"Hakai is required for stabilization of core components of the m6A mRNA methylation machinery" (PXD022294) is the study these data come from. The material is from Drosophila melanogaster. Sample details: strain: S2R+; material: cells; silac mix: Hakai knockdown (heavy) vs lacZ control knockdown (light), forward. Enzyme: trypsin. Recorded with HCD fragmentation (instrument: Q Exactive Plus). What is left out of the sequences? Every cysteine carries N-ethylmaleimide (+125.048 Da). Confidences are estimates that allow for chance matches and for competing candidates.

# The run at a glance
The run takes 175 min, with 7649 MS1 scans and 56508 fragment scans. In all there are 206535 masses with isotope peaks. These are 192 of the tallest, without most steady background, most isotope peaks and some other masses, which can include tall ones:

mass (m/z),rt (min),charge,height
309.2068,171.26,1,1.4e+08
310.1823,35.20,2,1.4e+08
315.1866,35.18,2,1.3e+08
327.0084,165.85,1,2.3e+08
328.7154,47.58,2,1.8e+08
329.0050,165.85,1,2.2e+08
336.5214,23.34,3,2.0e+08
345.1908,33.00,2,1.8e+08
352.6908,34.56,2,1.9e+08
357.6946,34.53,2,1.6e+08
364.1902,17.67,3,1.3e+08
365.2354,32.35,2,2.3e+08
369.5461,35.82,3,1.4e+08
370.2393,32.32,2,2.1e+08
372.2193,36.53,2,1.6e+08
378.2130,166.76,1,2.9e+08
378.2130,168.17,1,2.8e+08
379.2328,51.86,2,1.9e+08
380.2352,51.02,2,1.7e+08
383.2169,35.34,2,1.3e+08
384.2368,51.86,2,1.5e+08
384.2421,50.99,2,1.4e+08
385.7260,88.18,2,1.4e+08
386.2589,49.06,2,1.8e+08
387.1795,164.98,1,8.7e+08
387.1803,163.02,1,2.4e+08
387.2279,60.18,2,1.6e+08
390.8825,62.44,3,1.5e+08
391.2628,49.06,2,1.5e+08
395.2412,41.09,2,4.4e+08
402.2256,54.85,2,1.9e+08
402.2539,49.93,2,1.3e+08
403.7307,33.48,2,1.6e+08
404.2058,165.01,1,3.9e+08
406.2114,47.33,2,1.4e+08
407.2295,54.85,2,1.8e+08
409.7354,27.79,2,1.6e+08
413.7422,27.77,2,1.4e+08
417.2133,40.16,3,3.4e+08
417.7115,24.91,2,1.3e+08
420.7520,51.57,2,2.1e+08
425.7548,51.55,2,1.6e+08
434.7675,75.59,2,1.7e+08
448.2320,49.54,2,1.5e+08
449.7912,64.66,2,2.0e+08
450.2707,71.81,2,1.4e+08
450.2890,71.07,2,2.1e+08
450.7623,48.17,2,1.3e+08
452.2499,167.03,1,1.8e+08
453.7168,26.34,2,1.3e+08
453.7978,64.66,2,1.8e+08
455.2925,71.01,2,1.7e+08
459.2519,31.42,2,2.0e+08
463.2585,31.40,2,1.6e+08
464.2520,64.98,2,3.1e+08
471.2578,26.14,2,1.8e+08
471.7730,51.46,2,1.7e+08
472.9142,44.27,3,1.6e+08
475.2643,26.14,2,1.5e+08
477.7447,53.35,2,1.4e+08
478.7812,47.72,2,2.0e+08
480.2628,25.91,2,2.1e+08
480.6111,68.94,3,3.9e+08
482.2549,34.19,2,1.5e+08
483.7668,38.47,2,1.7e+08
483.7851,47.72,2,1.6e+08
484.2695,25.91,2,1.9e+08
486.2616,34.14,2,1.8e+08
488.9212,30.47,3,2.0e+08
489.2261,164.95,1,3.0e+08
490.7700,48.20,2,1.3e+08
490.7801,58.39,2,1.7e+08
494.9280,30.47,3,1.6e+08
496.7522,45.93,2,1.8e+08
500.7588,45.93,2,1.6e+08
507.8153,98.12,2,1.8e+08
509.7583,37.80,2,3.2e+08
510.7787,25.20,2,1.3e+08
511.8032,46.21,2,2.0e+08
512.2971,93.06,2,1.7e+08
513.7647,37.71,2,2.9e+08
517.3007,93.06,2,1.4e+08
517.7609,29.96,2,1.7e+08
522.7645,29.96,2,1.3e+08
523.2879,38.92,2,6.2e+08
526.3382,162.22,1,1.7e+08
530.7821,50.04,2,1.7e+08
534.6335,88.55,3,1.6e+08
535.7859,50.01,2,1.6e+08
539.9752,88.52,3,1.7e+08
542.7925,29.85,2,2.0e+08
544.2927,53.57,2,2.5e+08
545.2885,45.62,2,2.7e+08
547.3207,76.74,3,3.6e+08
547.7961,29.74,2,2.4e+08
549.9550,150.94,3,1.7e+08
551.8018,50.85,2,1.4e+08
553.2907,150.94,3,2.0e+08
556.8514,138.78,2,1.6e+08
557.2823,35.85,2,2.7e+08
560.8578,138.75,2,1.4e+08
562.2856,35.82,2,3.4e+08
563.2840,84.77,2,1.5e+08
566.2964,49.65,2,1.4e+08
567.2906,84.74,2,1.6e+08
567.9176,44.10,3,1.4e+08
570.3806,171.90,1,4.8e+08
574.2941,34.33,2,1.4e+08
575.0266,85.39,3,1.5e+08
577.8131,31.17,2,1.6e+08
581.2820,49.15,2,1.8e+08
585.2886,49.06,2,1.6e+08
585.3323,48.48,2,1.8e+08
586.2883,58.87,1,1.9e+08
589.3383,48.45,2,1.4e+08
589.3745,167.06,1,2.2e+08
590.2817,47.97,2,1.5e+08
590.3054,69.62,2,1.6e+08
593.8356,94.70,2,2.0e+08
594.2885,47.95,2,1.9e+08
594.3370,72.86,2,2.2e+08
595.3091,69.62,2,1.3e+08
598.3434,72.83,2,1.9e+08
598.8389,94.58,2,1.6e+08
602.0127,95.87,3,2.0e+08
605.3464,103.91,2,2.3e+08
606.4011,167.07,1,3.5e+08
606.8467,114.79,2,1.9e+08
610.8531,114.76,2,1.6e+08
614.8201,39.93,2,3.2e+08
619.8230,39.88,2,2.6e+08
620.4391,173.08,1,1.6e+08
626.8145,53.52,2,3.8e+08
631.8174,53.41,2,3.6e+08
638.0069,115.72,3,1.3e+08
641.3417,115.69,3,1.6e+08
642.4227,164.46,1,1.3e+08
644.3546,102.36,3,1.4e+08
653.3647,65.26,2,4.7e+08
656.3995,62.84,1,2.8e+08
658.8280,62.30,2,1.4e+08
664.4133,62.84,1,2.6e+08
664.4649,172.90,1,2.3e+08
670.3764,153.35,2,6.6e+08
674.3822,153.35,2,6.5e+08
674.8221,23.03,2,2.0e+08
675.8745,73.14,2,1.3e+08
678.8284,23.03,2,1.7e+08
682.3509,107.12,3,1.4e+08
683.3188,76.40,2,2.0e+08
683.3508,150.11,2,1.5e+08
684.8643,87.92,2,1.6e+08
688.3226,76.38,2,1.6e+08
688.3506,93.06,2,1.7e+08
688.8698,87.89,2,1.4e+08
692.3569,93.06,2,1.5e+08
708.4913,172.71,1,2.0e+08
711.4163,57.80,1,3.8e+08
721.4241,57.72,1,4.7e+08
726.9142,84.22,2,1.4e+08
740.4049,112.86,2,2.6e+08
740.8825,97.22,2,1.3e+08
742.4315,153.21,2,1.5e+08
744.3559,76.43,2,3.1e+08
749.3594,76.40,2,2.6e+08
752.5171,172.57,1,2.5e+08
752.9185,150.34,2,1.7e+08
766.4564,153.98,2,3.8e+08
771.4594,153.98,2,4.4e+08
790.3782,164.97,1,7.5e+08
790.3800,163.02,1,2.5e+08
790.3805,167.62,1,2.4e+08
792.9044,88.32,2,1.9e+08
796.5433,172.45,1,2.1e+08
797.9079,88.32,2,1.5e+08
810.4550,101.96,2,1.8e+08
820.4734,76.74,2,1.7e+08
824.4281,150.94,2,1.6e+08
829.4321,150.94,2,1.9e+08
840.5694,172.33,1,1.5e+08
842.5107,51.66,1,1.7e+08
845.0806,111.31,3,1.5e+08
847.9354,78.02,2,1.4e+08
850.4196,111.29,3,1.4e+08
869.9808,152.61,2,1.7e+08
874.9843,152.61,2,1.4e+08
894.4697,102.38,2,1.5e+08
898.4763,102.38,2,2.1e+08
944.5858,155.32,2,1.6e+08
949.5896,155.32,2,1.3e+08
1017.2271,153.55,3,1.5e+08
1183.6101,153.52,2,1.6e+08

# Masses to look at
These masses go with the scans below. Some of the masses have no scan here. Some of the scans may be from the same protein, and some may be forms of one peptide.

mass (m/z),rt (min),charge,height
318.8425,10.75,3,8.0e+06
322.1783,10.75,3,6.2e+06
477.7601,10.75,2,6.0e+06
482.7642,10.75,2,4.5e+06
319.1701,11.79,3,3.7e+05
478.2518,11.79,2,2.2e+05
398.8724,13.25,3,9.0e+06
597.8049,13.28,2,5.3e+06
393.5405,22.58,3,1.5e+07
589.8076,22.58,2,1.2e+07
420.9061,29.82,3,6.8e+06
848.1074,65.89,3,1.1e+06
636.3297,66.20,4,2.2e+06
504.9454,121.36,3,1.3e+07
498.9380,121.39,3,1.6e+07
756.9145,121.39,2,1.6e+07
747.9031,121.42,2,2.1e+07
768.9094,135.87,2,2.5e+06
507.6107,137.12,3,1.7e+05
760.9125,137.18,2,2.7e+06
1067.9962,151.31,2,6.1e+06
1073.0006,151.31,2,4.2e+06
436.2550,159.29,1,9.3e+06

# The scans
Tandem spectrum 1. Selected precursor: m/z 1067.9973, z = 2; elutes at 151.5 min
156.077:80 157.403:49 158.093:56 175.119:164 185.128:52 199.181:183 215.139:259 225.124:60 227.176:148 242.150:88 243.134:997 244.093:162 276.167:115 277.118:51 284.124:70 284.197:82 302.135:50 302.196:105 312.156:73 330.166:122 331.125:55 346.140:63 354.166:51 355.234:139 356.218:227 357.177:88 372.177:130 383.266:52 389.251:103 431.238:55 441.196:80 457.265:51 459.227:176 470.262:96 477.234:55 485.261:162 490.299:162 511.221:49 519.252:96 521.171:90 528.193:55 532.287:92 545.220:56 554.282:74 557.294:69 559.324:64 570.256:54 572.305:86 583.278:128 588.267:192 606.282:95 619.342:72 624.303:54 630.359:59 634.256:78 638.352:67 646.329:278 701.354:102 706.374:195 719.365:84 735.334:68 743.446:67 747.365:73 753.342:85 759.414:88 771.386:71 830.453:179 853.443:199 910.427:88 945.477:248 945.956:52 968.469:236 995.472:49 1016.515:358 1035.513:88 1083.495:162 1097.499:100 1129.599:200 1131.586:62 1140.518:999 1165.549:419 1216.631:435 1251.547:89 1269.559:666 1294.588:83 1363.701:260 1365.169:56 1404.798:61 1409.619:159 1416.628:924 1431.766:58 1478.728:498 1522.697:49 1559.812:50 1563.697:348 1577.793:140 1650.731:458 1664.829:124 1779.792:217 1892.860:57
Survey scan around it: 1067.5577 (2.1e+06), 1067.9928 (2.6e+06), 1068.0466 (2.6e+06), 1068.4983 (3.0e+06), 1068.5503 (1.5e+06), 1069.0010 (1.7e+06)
Matched peaks: y1 +R (175.119) | y2 +T (276.167) | y3 +L (389.251) | y4 +T (490.299) | y5 +E (619.342) | y6 +S (706.374) | y7 +F (853.443) | y8 +D (968.469) | y9 +D (1083.495) | y10 +G (1140.518) | y11 +E (1269.559) | y12 +F (1416.628) | y13 +F (1563.697) | y14 +S (1650.731) | y16 +IE (1892.860) | b2 +IE (243.134) | b3 +I (356.218) | b4 +E (485.261) | b6 +SF (719.365) | b8 +FE (995.472) | y1-NH3 (158.093) | y11-H2O (1251.547) | b2-H2O (225.124) | b5-H2O (554.282) | b6-H2O (701.354) | a2 (215.139) | a4 (457.265) | internal FE (277.118) | internal IES-H2O (312.156) | internal IES (330.166) | internal EIE-H2O (354.166) | internal EIE (372.177) | internal IESF (477.234) | internal ESFF (511.221)
Peptide call: IEIESFFEGDDFSETLTR (secure)

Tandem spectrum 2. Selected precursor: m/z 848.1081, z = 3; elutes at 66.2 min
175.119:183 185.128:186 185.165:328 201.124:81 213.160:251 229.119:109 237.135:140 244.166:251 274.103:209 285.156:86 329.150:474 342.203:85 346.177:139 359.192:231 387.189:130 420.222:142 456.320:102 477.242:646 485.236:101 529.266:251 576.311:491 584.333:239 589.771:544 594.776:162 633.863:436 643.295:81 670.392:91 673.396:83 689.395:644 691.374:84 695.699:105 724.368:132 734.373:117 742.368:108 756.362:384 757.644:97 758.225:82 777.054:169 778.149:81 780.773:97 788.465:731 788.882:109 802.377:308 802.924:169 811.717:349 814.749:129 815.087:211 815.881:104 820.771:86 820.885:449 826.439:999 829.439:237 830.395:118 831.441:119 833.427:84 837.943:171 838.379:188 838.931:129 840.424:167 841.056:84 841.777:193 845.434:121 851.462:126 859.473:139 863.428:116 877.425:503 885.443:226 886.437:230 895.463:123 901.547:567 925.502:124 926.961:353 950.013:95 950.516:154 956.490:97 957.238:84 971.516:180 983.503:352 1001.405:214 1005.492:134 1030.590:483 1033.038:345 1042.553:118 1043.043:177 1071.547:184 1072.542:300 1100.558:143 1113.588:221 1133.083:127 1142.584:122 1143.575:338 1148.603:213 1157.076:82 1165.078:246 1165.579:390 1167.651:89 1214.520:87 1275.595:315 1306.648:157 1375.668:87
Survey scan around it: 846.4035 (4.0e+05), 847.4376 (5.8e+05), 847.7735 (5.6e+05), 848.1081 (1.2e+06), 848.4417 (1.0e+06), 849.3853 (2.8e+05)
Matched peaks: y1 +R (175.119) | y4 +GST (420.222) | y5 +G (477.242) | y6 +V (576.311) | y7 +L (689.395) | y8 +V (788.465) | y9 +I (901.547) | y10 +E (1030.590) | y11 +H (1167.651) | y11 2+ (584.333) | y12 2+ +V (633.863) | y13 2+ +D (691.374) | y17 2+ (950.013) | y19 2+ +AD (1043.043) | y20 2+ +D (1100.558) | y21 2+ +E (1165.078) | y21 3+ (777.054) | y22 3+ +L (814.749) | b2 +VL (213.160) | b3 +E (342.203) | b6 +DAD (643.295) | b11 (1275.595) | b13 2+ +VH (756.362) | b14 2+ +E (820.885) | b15 2+ +I (877.425) | b16 2+ +V (926.961) | b17 2+ +L (983.503) | b18 2+ +V (1033.038) | y3-NH3 (346.177) | y21-CH4SO 2+ (1133.083) | a2 (185.165) | parent-CH4SO 3+ (826.439) | parent-H2O 3+ (841.777) | internal VH (237.135) | y22 3+ iso1 (815.087) | y17 2+ iso1 (950.516) | y21 2+ iso1 (1165.579)
Peptide call: VLEDADM[Oxidation]NKKDVHEIVLVGGSTR isolated at M+1 (secure)

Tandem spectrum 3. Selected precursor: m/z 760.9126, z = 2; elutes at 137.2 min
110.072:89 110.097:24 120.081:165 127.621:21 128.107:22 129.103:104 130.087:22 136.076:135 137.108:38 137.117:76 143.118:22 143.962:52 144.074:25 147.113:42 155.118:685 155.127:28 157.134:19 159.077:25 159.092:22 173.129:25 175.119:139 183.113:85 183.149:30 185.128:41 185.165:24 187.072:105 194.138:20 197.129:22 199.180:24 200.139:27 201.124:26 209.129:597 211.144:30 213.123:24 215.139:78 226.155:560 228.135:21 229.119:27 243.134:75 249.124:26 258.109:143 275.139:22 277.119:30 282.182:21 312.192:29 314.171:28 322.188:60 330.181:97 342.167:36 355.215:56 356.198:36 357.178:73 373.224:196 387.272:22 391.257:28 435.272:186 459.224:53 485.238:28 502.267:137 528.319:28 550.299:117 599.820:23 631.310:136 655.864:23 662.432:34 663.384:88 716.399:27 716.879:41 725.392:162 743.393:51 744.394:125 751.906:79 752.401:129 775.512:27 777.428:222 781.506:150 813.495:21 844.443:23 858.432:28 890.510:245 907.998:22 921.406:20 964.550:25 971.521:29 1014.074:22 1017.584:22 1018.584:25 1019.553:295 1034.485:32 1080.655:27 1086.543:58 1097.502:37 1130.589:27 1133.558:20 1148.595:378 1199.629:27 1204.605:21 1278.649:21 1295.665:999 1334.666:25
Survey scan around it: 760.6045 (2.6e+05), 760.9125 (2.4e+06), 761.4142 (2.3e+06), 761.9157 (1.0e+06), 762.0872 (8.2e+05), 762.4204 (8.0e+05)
Matched peaks: y1 +R (175.119) | y2 +F (322.188) | y3 +L (435.272) | y4 +D (550.299) | y5 +L (663.384) | y6 +N (777.428) | y7 +L (890.510) | y8 +E (1019.553) | y9 +E (1148.595) | y10 +F (1295.665) | b2 +[Delta:H(2)C(2)]-AK (226.155) | b3 +F (373.224) | b4 +E (502.267) | b5 +E (631.310) | b6 +L (744.394) | b7 +N (858.432) | b8 +L (971.521) | b9 +D (1086.543) | b10 +L (1199.629) | y9-H2O (1130.589) | y10-NH3 (1278.649) | b2-NH3 (209.129) | b3-H2O (355.215) | b3-NH3 (356.198) | b4-NH3 (485.238) | a6 (716.399) | parent-H2O 2+ (751.906) | parent-NH3 2+ (752.401) | internal LN-CO (200.139) | internal LD-CO (201.124) | internal EL-CO (215.139) | internal LN (228.135) | internal LD (229.119) | internal EL (243.134) | internal FE-CO (249.124) | internal FE (277.119) | internal ELN (357.178) | Imm-F (120.081)
Peptide call: [Delta:H(2)C(2)]-AKFEELNLDLFR (probable)

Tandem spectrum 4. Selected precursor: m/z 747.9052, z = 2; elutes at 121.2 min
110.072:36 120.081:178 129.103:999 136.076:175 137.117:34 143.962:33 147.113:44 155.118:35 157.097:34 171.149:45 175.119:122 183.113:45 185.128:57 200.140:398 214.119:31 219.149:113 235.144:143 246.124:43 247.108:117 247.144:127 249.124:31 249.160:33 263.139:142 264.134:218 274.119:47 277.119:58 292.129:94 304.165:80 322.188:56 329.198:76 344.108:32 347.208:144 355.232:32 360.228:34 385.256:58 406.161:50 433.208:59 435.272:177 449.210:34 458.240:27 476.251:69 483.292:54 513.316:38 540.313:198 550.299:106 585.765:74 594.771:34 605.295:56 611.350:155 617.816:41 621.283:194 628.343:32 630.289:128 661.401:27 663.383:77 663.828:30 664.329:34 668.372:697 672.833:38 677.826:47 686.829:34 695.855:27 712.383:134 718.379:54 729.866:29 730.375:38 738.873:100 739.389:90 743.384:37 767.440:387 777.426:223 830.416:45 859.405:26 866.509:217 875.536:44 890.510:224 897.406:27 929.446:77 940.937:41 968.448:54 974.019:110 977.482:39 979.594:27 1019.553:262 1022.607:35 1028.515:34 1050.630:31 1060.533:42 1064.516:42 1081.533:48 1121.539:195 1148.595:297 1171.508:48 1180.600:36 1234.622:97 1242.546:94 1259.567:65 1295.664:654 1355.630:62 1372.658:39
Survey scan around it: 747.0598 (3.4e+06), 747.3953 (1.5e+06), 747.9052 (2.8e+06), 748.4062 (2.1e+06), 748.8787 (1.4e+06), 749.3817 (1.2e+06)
Against scan 3, the neutral mass is about 26.01 Da lighter. The peaks in common include scan 3's y3, y4, y5, y6, y7, y8, y9 and y10. Moved by the same mass: that scan's b2 to 200.140, b3 to 347.208, b4 to 476.251, b5 to 605.295, b6 to 718.379.
Matched peaks: y1 +R (175.119) | y2 +F (322.188) | y3 +L (435.272) | y4 +D (550.299) | y5 +L (663.383) | y6 +N (777.426) | y7 +L (890.510) | y8 +E (1019.553) | y9 +E (1148.595) | y10 +F (1295.664) | y11 2+ +K (712.383) | b2 +AK (200.140) | b3 +F (347.208) | b4 +E (476.251) | b5 +E (605.295) | b6 +L (718.379) | b9 +NLD (1060.533) | b2-NH3 (183.113) | b3-H2O (329.198) | b4-H2O (458.240) | parent-NH3 2+ (739.389) | internal FEE (406.161) | Imm-F (120.081)
Peptide call: AKFEELNLDLFR (secure)

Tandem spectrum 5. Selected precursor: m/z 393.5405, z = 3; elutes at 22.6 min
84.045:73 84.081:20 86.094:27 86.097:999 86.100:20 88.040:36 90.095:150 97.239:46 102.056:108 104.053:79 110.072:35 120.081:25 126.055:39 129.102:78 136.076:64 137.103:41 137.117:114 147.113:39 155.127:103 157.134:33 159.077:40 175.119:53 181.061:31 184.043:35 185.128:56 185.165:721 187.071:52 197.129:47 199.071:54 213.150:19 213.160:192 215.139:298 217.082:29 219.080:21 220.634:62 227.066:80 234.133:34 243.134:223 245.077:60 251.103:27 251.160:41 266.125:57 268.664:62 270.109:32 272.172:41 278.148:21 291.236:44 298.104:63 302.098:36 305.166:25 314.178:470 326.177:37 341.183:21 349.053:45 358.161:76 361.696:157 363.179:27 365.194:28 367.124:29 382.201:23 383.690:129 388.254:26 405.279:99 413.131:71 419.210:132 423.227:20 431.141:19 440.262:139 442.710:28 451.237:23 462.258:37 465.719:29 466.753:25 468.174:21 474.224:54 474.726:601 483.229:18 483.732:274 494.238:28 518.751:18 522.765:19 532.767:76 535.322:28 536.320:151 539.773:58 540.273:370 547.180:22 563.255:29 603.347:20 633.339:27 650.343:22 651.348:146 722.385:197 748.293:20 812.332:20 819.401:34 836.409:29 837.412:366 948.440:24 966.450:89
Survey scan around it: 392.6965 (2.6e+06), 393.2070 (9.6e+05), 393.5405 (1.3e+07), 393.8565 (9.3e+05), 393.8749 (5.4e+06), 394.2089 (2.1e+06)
Matched peaks: y1 +K[Label:13C(6)15N(2)] (155.127) | y2 +K[Label:13C(6)15N(2)] (291.236) | y3 +N (405.279) | y4 +M (536.320) | y4 2+ (268.664) | y5 +D (651.348) | y5 2+ (326.177) | y6 +A (722.385) | y6 2+ (361.696) | y7 +D (837.412) | y7 2+ (419.210) | y8 +E (966.450) | y8 2+ (483.732) | y9 2+ +L (540.273) | b2 +VL (213.160) | y1-H2O (137.117) | y3-NH3 (388.254) | y5-H2O (633.339) | y7-H2O (819.401) | y8-H2O (948.440) | y8-H2O 2+ (474.726) | a2 (185.165) | internal DA-CO (159.077) | internal DA (187.071) | internal LE-CO (215.139) | internal ED-CO (217.082) | internal ED-H2O (227.066) | internal LE (243.134) | internal ED (245.077) | internal NK[Label:13C(6)15N(2)] (251.160) | internal DAD (302.098) | internal LED (358.161) | internal MNK[Label:13C(6)15N(2)] (382.201) | internal EDAD (431.141) | Imm-E-H2O (84.045) | Imm-L/I (86.097) | Imm-D (88.040) | Imm-E (102.056) | Imm-M (104.053)
Peptide call: VLEDADMNK[Label:13C(6)15N(2)]K[Label:13C(6)15N(2)] (secure)

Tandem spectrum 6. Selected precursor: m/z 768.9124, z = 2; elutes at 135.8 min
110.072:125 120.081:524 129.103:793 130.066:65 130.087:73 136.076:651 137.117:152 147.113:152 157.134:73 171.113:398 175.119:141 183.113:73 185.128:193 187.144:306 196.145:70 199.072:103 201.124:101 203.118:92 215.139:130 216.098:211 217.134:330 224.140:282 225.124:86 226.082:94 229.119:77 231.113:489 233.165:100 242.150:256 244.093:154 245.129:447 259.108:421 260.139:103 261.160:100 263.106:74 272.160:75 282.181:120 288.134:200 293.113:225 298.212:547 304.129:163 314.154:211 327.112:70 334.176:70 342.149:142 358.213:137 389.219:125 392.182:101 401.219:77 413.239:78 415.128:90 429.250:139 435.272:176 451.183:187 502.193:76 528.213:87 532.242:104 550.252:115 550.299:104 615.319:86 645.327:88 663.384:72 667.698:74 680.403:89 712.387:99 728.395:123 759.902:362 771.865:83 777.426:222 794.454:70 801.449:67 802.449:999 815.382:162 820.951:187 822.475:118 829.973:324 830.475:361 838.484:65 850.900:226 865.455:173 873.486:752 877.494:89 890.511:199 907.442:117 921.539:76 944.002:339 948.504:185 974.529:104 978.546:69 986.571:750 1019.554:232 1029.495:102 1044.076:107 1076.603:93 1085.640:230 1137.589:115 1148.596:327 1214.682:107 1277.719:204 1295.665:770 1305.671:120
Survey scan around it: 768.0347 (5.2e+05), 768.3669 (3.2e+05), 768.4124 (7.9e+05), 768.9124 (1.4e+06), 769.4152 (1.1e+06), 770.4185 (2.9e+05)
Against scan 4, the neutral mass is about 42.01 Da heavier. The peaks in common include scan 4's y4, y5, y6, y7, y8, y9, y10 and y11 2+. Moved by the same mass: that scan's b2 to 242.150, b3 to 389.219.
Matched peaks: y1 +R (175.119) | y3 +LF (435.272) | y4 +D (550.299) | y5 +L (663.384) | y6 +N (777.426) | y7 +L (890.511) | y8 +E (1019.554) | y9 +E (1148.596) | y10 +F (1295.665) | y11 2+ +K (712.387) | b2 +[Acetyl]-AK (242.150) | b3 +F (389.219) | y7-NH3 (873.486) | b2-H2O (224.140) | b2-NH3 (225.124) | parent-H2O 2+ (759.902) | Imm-F (120.081)
Peptide call: [Acetyl]-AKFEELNLDLFR (probable)

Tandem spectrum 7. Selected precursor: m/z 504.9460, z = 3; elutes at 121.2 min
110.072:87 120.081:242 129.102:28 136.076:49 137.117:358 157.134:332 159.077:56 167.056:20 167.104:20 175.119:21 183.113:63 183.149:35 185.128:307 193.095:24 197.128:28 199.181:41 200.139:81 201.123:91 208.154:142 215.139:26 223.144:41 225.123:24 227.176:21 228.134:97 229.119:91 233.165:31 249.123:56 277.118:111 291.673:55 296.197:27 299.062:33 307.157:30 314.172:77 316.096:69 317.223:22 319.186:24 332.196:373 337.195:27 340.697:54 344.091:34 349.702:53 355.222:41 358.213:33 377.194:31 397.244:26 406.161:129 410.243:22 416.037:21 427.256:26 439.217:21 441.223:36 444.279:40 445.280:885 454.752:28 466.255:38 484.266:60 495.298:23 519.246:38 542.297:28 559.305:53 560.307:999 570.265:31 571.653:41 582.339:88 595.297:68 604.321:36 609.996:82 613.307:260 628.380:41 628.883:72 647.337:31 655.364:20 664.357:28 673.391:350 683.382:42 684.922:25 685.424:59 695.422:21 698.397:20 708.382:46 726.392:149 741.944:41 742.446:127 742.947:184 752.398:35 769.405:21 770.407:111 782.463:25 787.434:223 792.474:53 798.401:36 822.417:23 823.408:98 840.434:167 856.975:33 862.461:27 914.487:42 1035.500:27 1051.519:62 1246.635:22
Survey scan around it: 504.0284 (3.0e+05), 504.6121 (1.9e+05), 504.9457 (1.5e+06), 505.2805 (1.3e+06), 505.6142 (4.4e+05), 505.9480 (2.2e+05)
Matched peaks: y1 +R[Label:13C(6)15N(4)] (185.128) | y2 +F (332.196) | y3 +L (445.280) | y3 2+ (223.144) | y4 +D (560.307) | y5 +L (673.391) | y6 +N (787.434) | b2 +AK[Label:13C(6)15N(2)] (208.154) | b3 +F (355.222) | b4 +E (484.266) | b5 +E (613.307) | b5 2+ (307.157) | b6 +L (726.392) | b7 +N (840.434) | y4-H2O (542.297) | y6-NH3 (770.407) | b4-H2O (466.255) | b5-H2O (595.297) | b6-H2O (708.382) | b7-H2O (822.417) | b7-NH3 (823.408) | b9-NH3 (1051.519) | a6 (698.397) | internal LN-CO (200.139) | internal LD-CO (201.123) | internal LN (228.134) | internal LD (229.119) | internal FE-CO (249.123) | internal FE (277.118) | internal FEE (406.161) | internal FEEL (519.246) | Imm-F (120.081)
Peptide call: AK[Label:13C(6)15N(2)]FEELNLDLFR[Label:13C(6)15N(4)] (secure)

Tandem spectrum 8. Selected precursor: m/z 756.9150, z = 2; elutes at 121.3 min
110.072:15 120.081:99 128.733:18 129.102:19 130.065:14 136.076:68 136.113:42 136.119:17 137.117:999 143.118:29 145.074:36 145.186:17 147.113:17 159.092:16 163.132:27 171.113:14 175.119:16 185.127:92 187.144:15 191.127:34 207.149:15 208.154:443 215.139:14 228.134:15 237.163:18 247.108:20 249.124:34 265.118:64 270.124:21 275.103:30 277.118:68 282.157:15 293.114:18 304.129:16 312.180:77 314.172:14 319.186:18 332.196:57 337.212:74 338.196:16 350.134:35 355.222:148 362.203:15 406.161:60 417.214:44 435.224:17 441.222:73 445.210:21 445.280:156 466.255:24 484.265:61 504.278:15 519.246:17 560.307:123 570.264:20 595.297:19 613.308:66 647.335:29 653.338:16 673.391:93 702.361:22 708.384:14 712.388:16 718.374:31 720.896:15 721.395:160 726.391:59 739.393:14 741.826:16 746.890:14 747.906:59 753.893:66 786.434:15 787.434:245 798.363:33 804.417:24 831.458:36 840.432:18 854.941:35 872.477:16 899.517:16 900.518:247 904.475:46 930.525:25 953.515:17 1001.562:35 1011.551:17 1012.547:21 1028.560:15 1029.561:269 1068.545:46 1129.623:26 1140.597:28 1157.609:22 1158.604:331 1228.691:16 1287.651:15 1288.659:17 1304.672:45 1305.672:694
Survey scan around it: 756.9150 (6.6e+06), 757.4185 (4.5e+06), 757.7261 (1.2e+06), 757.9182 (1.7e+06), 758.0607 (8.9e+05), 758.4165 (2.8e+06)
Same neutral mass as scan 7, at another charge and at about the same time. The peaks in common include that scan's b6, b7, y1, y2, y3, y4, y5 and y6.
Matched peaks: y1 +R[Label:13C(6)15N(4)] (185.127) | y2 +F (332.196) | y3 +L (445.280) | y4 +D (560.307) | y5 +L (673.391) | y6 +N (787.434) | y7 +L (900.518) | y8 +E (1029.561) | y9 +E (1158.604) | y10 +F (1305.672) | y10 2+ (653.338) | y11 2+ +K[Label:13C(6)15N(2)] (721.395) | b2 +AK[Label:13C(6)15N(2)] (208.154) | b3 +F (355.222) | b4 +E (484.265) | b5 +E (613.308) | b6 +L (726.391) | b7 +N (840.432) | b8 +L (953.515) | b9 +D (1068.545) | y8-H2O (1011.551) | y9-H2O (1140.597) | y10-H2O (1287.651) | y11-H2O 2+ (712.388) | b2-NH3 (191.127) | b3-H2O (337.212) | b3-NH3 (338.196) | b4-H2O (466.255) | b5-H2O (595.297) | b6-H2O (708.384) | parent-H2O 2+ (747.906) | internal LN (228.134) | internal FE-CO (249.124) | internal FE (277.118) | internal FEE (406.161) | internal FEEL (519.246) | Imm-F (120.081) | y8-H2O iso1 (1012.547) | y10-H2O iso1 (1288.659)
Peptide call: AK[Label:13C(6)15N(2)]FEELNLDLFR[Label:13C(6)15N(4)] (secure)

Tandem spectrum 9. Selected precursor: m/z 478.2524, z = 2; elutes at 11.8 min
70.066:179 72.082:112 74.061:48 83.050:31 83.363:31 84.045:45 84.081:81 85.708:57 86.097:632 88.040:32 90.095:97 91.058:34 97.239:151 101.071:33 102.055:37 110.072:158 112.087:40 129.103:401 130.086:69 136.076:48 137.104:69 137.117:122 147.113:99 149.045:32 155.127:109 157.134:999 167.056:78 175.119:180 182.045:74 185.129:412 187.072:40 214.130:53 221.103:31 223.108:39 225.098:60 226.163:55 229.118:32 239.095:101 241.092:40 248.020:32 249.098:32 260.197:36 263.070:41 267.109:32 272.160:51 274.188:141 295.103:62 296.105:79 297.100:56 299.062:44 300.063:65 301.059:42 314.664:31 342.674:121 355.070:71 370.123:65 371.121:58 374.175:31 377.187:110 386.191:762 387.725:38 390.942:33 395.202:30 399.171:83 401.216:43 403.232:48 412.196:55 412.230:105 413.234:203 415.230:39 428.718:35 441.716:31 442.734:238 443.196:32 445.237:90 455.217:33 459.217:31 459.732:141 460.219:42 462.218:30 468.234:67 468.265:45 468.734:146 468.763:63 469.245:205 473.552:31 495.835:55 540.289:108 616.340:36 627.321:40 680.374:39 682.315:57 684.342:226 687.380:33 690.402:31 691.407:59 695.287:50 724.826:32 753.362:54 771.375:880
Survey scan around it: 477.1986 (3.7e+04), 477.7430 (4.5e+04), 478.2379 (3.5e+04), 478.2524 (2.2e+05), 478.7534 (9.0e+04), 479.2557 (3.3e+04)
Matched peaks: y1 +R (175.119) | y2 +V (274.188) | y3 +Q[Deamidated] (403.232) | y4 +H (540.289) | y5 +S (627.321) | y6 +G (684.342) | y6 2+ (342.674) | y7 +S (771.375) | y7 2+ (386.191) | y8 2+ +L (442.734) | b2 +AL (185.129) | b3 +S (272.160) | b7 (682.315) | y7-H2O (753.362) | y7-H2O 2+ (377.187) | a2 (157.134) | parent-H2O 2+ (469.245) | internal SH (225.098) | internal Q[Deamidated]V (229.118) | internal HQ[Deamidated] (267.109) | Imm-V (72.082) | Imm-L/I (86.097) | Imm-H (110.072) | Imm-R-NH3 (112.087)
Peptide call: ALSGSHQ[Deamidated]VR (secure)

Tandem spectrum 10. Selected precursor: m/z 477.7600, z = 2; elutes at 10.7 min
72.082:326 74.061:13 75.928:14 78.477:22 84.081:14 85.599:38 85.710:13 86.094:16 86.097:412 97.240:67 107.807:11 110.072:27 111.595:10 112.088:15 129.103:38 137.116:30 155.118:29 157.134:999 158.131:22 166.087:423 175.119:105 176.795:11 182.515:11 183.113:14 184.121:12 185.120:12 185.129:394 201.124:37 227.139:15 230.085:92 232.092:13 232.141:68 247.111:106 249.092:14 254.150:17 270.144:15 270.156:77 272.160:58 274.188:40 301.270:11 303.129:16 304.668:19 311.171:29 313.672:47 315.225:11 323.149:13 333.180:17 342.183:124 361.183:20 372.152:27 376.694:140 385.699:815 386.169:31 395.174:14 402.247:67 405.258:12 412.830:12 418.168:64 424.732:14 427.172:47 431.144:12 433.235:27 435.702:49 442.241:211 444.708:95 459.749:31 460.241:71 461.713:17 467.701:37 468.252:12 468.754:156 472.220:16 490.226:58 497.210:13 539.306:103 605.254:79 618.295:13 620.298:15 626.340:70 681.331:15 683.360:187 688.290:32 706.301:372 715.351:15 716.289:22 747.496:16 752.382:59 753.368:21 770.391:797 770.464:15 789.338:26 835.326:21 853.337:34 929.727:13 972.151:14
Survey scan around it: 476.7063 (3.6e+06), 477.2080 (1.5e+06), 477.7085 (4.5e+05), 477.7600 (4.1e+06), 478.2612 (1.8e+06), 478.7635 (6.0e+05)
Relative to scan 9, this peptide measures about 0.98 Da lighter. The peaks in common include that scan's b2, b3, y1 and y2. Moved by the same mass: that scan's b7 to 681.331, y3 to 402.247, y4 to 539.306, y5 to 626.340, y6 to 683.360.
Matched peaks: y1 +R (175.119) | y2 +V (274.188) | y3 +Q (402.247) | y4 +H (539.306) | y4 2+ (270.156) | y5 +S (626.340) | y5 2+ (313.672) | y6 +G (683.360) | y6 2+ (342.183) | y7 +S (770.391) | y7 2+ (385.699) | y8 2+ +L (442.241) | b2 +AL (185.129) | b3 +S (272.160) | b7 (681.331) | y5-H2O 2+ (304.668) | y6-H2O 2+ (333.180) | y7-H2O (752.382) | y7-NH3 (753.368) | y7-H2O 2+ (376.694) | y8-H2O 2+ (433.235) | b3-H2O (254.150) | b4-H2O (311.171) | a2 (157.134) | parent-H2O 2+ (468.754) | internal LS-H2O (183.113) | internal LS (201.124) | internal SGS (232.092) | Imm-V (72.082) | Imm-L/I (86.097) | Imm-H (110.072) | Imm-R-NH3 (112.088)
Peptide call: ALSGSHQVR (secure)
Another precursor seems to contribute: VM[Oxidation]TDEEGR (2+, m/z 476.71): y2 (232.141) | b2 (247.111) | y3 (361.183) | y4 (490.226) | y5 (605.254) | y6 (706.301) | y7 (853.337)

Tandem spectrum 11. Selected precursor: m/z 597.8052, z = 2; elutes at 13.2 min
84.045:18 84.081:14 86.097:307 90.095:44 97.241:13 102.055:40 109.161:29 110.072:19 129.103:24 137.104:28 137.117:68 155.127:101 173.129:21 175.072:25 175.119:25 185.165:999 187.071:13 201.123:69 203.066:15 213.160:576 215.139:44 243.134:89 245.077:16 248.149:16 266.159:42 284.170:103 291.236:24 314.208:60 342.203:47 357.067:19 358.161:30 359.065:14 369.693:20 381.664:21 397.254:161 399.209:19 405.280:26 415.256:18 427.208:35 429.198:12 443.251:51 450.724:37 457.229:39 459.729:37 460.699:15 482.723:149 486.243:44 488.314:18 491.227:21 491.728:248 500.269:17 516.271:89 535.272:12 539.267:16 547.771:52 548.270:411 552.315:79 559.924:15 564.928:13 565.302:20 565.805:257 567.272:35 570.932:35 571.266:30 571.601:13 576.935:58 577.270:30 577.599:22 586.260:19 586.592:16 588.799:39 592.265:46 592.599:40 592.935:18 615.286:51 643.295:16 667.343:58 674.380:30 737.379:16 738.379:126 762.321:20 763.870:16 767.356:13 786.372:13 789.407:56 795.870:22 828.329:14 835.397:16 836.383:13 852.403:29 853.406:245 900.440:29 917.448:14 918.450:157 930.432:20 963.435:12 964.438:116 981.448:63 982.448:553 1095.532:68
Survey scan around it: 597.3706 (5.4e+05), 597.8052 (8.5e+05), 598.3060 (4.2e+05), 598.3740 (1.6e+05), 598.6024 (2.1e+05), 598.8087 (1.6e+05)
Compared with scan 5, this peptide measures about 16.00 Da heavier. The peaks in common include that scan's b2, y1, y2 and y3. Moved by the same mass, divided by the ion's charge: scan 5's y4 to 552.315, y5 to 667.343, y6 to 738.379, y6 2+ to 369.693, y7 to 853.406.
Matched peaks: y1 +K[Label:13C(6)15N(2)] (155.127) | y2 +K[Label:13C(6)15N(2)] (291.236) | y3 +N (405.280) | y4 +M[Oxidation] (552.315) | y5 +D (667.343) | y6 +A (738.379) | y6 2+ (369.693) | y7 +D (853.406) | y7 2+ (427.208) | y8 +E (982.448) | y8 2+ (491.728) | y9 +L (1095.532) | y9 2+ (548.270) | b2 +VL (213.160) | b3 +E (342.203) | b4 +D (457.229) | b6 +AD (643.295) | y1-H2O (137.117) | y4-CH4SO (488.314) | y6-CH4SO (674.380) | y7-CH4SO (789.407) | y7-H2O (835.397) | y7-NH3 (836.383) | y8-CH4SO (918.450) | y8-H2O (964.438) | y8-CH4SO 2+ (459.729) | y8-H2O 2+ (482.723) | y9-CH4SO 2+ (516.271) | y9-H2O 2+ (539.267) | a2 (185.165) | a3 (314.208) | parent-CH4SO 2+ (565.805) | parent-H2O 2+ (588.799) | internal DA (187.071) | internal LE-CO (215.139) | internal LE (243.134) | internal ED (245.077) | internal LED (358.161) | internal LEDA (429.198) | Imm-E-H2O (84.045) | Imm-L/I (86.097) | Imm-E (102.055)
Peptide call: VLEDADM[Oxidation]NK[Label:13C(6)15N(2)]K[Label:13C(6)15N(2)] (secure)

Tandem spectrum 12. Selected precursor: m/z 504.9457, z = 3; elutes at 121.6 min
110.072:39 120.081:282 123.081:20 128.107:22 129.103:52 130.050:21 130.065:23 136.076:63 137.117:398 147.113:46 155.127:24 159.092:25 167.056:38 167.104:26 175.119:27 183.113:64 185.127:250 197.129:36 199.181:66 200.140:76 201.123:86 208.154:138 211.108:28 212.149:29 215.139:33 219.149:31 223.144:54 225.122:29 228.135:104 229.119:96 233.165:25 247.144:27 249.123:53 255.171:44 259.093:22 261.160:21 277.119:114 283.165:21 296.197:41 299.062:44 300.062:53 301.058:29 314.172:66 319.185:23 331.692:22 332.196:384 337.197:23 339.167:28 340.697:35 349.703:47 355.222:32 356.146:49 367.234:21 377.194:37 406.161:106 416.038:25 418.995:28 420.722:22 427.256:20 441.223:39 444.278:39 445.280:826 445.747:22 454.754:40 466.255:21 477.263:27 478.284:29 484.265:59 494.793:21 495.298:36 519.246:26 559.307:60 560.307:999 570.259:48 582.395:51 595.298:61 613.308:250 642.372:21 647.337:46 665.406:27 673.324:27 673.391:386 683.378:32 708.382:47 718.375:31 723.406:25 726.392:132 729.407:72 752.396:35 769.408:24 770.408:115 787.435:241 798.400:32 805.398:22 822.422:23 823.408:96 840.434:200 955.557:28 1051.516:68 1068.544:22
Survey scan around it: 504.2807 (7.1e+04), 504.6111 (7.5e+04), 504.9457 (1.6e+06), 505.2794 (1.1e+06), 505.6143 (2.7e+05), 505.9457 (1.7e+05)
The same neutral mass as scan 8, in a different charge state and at about the same time. The peaks in common include scan 8's b7, b9, y1, y2, y3, y4, y5 and y6.
Matched peaks: y1 +R[Label:13C(6)15N(4)] (185.127) | y2 +F (332.196) | y3 +L (445.280) | y3 2+ (223.144) | y4 +D (560.307) | y5 +L (673.391) | y5 2+ (337.197) | y6 +N (787.435) | b2 +AK[Label:13C(6)15N(2)] (208.154) | b3 +F (355.222) | b4 +E (484.265) | b5 +E (613.308) | b6 +L (726.392) | b7 +N (840.434) | b7 2+ (420.722) | b8 2+ +L (477.263) | b9 +D (1068.544) | y6-NH3 (770.408) | b4-H2O (466.255) | b5-H2O (595.298) | b6-H2O (708.382) | b7-H2O (822.422) | b7-NH3 (823.408) | b9-NH3 (1051.516) | internal LN-CO (200.140) | internal LD-CO (201.123) | internal LN (228.135) | internal LD (229.119) | internal LF-CO (233.165) | internal FE-CO (249.123) | internal EE (259.093) | internal LF (261.160) | internal FE (277.119) | internal FEE (406.161) | internal FEEL (519.246) | Imm-F (120.081)
Peptide call: AK[Label:13C(6)15N(2)]FEELNLDLFR[Label:13C(6)15N(4)] (secure)

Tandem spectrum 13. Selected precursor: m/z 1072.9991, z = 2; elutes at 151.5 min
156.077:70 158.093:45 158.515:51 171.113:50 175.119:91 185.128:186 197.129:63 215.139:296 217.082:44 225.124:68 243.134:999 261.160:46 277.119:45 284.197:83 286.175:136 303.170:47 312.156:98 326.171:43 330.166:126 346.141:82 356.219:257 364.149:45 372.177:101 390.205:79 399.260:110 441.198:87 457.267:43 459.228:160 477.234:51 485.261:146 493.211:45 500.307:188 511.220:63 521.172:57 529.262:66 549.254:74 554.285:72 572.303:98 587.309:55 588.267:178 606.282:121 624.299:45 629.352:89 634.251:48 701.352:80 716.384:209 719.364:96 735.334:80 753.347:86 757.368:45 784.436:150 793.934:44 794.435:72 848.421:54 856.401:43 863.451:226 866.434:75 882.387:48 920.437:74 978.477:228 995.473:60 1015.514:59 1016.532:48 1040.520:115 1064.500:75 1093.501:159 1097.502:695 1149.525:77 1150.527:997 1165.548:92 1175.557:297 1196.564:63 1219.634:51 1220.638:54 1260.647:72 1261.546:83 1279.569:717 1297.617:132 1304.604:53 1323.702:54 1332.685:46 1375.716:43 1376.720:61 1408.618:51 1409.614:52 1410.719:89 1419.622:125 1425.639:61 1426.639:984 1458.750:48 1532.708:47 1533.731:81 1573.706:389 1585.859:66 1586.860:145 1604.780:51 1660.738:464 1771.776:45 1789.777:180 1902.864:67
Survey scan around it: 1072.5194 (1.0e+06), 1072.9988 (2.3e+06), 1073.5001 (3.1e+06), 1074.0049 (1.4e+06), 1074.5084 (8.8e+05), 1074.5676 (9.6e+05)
Against scan 1, this peptide measures about 10.00 Da heavier. Shared peaks include that scan's b2, b3, b4, b6 and b8. Shifted by that mass: scan 1's y1 to 185.128, y2 to 286.175, y3 to 399.260, y4 to 500.307, y5 to 629.352.
Matched peaks: y1 +R[Label:13C(6)15N(4)] (185.128) | y2 +T (286.175) | y3 +L (399.260) | y4 +T (500.307) | y5 +E (629.352) | y6 +S (716.384) | y7 +F (863.451) | y8 +D (978.477) | y9 +D (1093.501) | y10 +G (1150.527) | y11 +E (1279.569) | y12 +F (1426.639) | y13 +F (1573.706) | y14 +S (1660.738) | y15 +E (1789.777) | y16 +I (1902.864) | b2 +IE (243.134) | b3 +I (356.219) | b4 +E (485.261) | b6 +SF (719.364) | b7 +F (866.434) | b8 +E (995.473) | y12-H2O (1408.618) | y12-NH3 (1409.614) | y15-H2O (1771.776) | b2-H2O (225.124) | b5-H2O (554.285) | b6-H2O (701.352) | b7-H2O (848.421) | a2 (215.139) | a4 (457.267) | internal ES (217.082) | internal FE (277.119) | internal IES-H2O (312.156) | internal IES (330.166) | internal ESF-H2O (346.141) | internal ESF (364.149) | internal EIE (372.177) | internal IESF (477.234) | internal ESFF (511.220)
Peptide call: IEIESFFEGDDFSETLTR[Label:13C(6)15N(4)] (secure)

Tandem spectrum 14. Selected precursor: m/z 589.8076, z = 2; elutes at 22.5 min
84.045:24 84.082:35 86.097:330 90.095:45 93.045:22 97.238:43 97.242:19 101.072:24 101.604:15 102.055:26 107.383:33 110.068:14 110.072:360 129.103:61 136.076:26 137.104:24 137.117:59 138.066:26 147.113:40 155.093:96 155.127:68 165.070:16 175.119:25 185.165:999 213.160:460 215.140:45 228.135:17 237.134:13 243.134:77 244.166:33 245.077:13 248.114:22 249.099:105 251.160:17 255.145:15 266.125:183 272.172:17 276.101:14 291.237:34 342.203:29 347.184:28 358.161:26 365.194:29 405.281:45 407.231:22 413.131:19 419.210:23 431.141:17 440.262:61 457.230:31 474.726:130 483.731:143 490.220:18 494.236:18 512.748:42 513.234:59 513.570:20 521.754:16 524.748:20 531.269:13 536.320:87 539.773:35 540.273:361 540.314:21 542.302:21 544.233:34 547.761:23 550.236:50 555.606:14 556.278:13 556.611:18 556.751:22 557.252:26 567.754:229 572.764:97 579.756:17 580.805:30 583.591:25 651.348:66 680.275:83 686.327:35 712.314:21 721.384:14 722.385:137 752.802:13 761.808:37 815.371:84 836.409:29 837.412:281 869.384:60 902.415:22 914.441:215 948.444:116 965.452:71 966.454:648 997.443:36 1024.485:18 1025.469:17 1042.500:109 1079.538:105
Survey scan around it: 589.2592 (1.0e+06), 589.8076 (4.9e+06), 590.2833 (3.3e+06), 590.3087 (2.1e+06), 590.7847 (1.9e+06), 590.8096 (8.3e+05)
Same neutral mass as scan 5, in a different charge state and at about the same time. Shared peaks include scan 5's y4, y5, y6, y7, y7 2+, y8, y8 2+ and y9 2+.
Matched peaks: y1 +K[Label:13C(6)15N(2)] (155.127) | y2 +K[Label:13C(6)15N(2)] (291.237) | y3 +N (405.281) | y4 +M (536.320) | y5 +D (651.348) | y6 +A (722.385) | y7 +D (837.412) | y7 2+ (419.210) | y8 +E (966.454) | y8 2+ (483.731) | y9 +L (1079.538) | y9 2+ (540.273) | b2 +VL (213.160) | b3 +E (342.203) | b4 +D (457.230) | b9 (1024.485) | b9 2+ (512.748) | y1-H2O (137.117) | y8-H2O (948.444) | y8-H2O 2+ (474.726) | y9-H2O 2+ (531.269) | a2 (185.165) | parent-H2O 2+ (580.805) | internal LE-CO (215.140) | internal LE (243.134) | internal ED (245.077) | internal NK[Label:13C(6)15N(2)] (251.160) | internal LED (358.161) | internal EDAD (431.141) | Imm-E-H2O (84.045) | Imm-L/I (86.097) | Imm-E (102.055)
Peptide call: VLEDADMNK[Label:13C(6)15N(2)]K[Label:13C(6)15N(2)] (secure)

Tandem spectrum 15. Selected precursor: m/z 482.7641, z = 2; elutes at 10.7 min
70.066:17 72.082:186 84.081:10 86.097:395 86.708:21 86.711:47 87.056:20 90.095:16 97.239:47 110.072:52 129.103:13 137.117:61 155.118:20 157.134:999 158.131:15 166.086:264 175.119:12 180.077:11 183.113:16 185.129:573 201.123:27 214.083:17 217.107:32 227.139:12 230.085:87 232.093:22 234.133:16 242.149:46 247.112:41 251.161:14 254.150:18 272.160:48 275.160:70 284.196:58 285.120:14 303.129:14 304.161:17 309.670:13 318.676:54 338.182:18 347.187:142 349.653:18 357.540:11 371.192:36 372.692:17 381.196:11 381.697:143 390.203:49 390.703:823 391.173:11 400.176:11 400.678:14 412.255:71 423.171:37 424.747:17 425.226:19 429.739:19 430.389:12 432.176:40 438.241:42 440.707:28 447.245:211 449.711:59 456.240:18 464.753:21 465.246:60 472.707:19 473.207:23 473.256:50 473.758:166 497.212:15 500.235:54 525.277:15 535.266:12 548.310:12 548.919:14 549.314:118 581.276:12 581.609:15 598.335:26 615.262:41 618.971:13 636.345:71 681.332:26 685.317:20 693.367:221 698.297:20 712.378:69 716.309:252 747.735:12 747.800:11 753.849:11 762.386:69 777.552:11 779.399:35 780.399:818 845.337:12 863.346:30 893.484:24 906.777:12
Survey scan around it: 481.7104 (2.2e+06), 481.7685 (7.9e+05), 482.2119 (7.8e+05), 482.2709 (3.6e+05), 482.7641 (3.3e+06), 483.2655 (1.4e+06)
Against scan 10, this peptide measures about 10.01 Da heavier. Shared peaks include scan 10's b2, b3 and b7. Moved by the same mass, divided by the ion's charge: that scan's y2 to 284.196, y3 to 412.255, y4 to 549.314, y4 2+ to 275.160, y5 to 636.345.
Matched peaks: y2 +VR[Label:13C(6)15N(4)] (284.196) | y3 +Q (412.255) | y4 +H (549.314) | y4 2+ (275.160) | y5 +S (636.345) | y5 2+ (318.676) | y6 +G (693.367) | y6 2+ (347.187) | y8 +LS (893.484) | y8 2+ (447.245) | b2 +AL (185.129) | b3 +S (272.160) | b7 (681.332) | b8 +V (780.399) | b8 2+ (390.703) | y5-H2O 2+ (309.670) | y6-H2O 2+ (338.182) | y8-H2O 2+ (438.241) | b3-H2O (254.150) | b6-H2O (535.266) | b8-H2O (762.386) | b8-H2O 2+ (381.697) | a2 (157.134) | parent-H2O 2+ (473.758) | internal LS-H2O (183.113) | internal LS (201.123) | internal SGS-H2O (214.083) | internal SGS (232.093) | Imm-V (72.082) | Imm-L/I (86.097) | Imm-H (110.072)
Peptide call: ALSGSHQVR[Label:13C(6)15N(4)] (secure)

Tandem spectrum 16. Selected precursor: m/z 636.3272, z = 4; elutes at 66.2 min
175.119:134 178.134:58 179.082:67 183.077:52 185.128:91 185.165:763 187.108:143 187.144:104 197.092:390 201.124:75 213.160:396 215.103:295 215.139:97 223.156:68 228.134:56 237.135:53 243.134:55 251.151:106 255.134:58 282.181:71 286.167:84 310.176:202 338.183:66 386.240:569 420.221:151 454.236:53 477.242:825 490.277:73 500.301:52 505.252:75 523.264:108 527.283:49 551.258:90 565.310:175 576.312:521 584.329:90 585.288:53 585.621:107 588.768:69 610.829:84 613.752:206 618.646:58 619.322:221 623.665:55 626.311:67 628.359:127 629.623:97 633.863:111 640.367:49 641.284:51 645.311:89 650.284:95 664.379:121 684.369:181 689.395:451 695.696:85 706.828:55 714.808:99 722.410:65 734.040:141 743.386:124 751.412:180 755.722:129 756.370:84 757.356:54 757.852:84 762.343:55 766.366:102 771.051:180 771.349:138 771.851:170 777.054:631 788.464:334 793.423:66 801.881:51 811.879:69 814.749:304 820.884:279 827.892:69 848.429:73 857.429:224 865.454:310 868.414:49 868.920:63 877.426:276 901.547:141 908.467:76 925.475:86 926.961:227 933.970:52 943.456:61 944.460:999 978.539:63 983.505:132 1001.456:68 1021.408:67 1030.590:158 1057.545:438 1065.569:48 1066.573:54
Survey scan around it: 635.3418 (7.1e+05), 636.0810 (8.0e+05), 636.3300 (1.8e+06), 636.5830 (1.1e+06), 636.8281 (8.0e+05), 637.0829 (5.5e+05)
Matched peaks: y1 +R (175.119) | y4 +GST (420.221) | y5 +G (477.242) | y6 +V (576.312) | y7 +L (689.395) | y8 +V (788.464) | y9 +I (901.547) | y10 +E (1030.590) | y11 2+ +H (584.329) | y12 2+ +V (633.863) | y19 3+ (695.696) | y20 3+ +D (734.040) | y21 3+ +E (777.054) | y22 3+ +L (814.749) | b2 +VL (213.160) | b13 2+ (756.370) | b14 2+ +E (820.884) | b15 2+ +I (877.426) | b15 3+ (585.288) | b16 2+ +V (926.961) | b17 2+ +L (983.505) | b14-H2O 2+ (811.879) | b15-H2O 2+ (868.414) | b15-NH3 2+ (868.920) | a2 (185.165) | internal DV-CO (187.108) | internal DV (215.103) | internal LE-CO (215.139) | internal VH (237.135) | internal LE (243.134) | b15 3+ iso1 (585.621)
Peptide call: VLEDADM[Oxidation]NKKDVHEIVLVGGSTR isolated at M+1 (probable)

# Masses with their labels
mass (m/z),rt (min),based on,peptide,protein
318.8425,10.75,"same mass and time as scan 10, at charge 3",ALSGSHQVR,Hsc70-3
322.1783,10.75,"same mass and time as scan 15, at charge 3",ALSGSHQVR[Label:13C(6)15N(4)],Hsc70-3
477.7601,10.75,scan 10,ALSGSHQVR,Hsc70-3
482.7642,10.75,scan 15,ALSGSHQVR[Label:13C(6)15N(4)],Hsc70-3
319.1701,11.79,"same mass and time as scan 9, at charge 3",ALSGSHQ[Deamidated]VR,Hsc70-3
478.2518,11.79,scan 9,ALSGSHQ[Deamidated]VR,Hsc70-3
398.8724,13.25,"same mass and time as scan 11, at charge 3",VLEDADM[Oxidation]NK[Label:13C(6)15N(2)]K[Label:13C(6)15N(2)],Hsc70-3
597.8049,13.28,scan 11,VLEDADM[Oxidation]NK[Label:13C(6)15N(2)]K[Label:13C(6)15N(2)],Hsc70-3
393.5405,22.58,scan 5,VLEDADMNK[Label:13C(6)15N(2)]K[Label:13C(6)15N(2)],Hsc70-3
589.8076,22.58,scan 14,VLEDADMNK[Label:13C(6)15N(2)]K[Label:13C(6)15N(2)],Hsc70-3
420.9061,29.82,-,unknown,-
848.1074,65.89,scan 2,VLEDADM[Oxidation]NKKDVHEIVLVGGSTR isolated at M+1,Hsc70-3
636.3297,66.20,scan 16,VLEDADM[Oxidation]NKKDVHEIVLVGGSTR isolated at M+1,Hsc70-3
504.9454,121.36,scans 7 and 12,AK[Label:13C(6)15N(2)]FEELNLDLFR[Label:13C(6)15N(4)],Hsc70-3
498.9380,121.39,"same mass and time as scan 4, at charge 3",AKFEELNLDLFR,Hsc70-3
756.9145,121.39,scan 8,AK[Label:13C(6)15N(2)]FEELNLDLFR[Label:13C(6)15N(4)],Hsc70-3
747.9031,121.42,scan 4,AKFEELNLDLFR,Hsc70-3
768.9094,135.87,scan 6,[Acetyl]-AKFEELNLDLFR,Hsc70-3
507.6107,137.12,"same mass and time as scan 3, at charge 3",[Delta:H(2)C(2)]-AKFEELNLDLFR,Hsc70-3
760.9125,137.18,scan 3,[Delta:H(2)C(2)]-AKFEELNLDLFR,Hsc70-3
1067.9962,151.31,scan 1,IEIESFFEGDDFSETLTR,Hsc70-3
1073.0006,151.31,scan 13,IEIESFFEGDDFSETLTR[Label:13C(6)15N(4)],Hsc70-3
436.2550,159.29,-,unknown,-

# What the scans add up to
- Scans 1, 2, 3, 4, 5, 6, 7, 8, 9, 10, 11, 12, 13, 14, 15 and 16: 5 peptides of Endoplasmic reticulum chaperone BiP (Hsc70-3, P29844). These scans cover residues 298-336 and 345-367 of its 656 residues.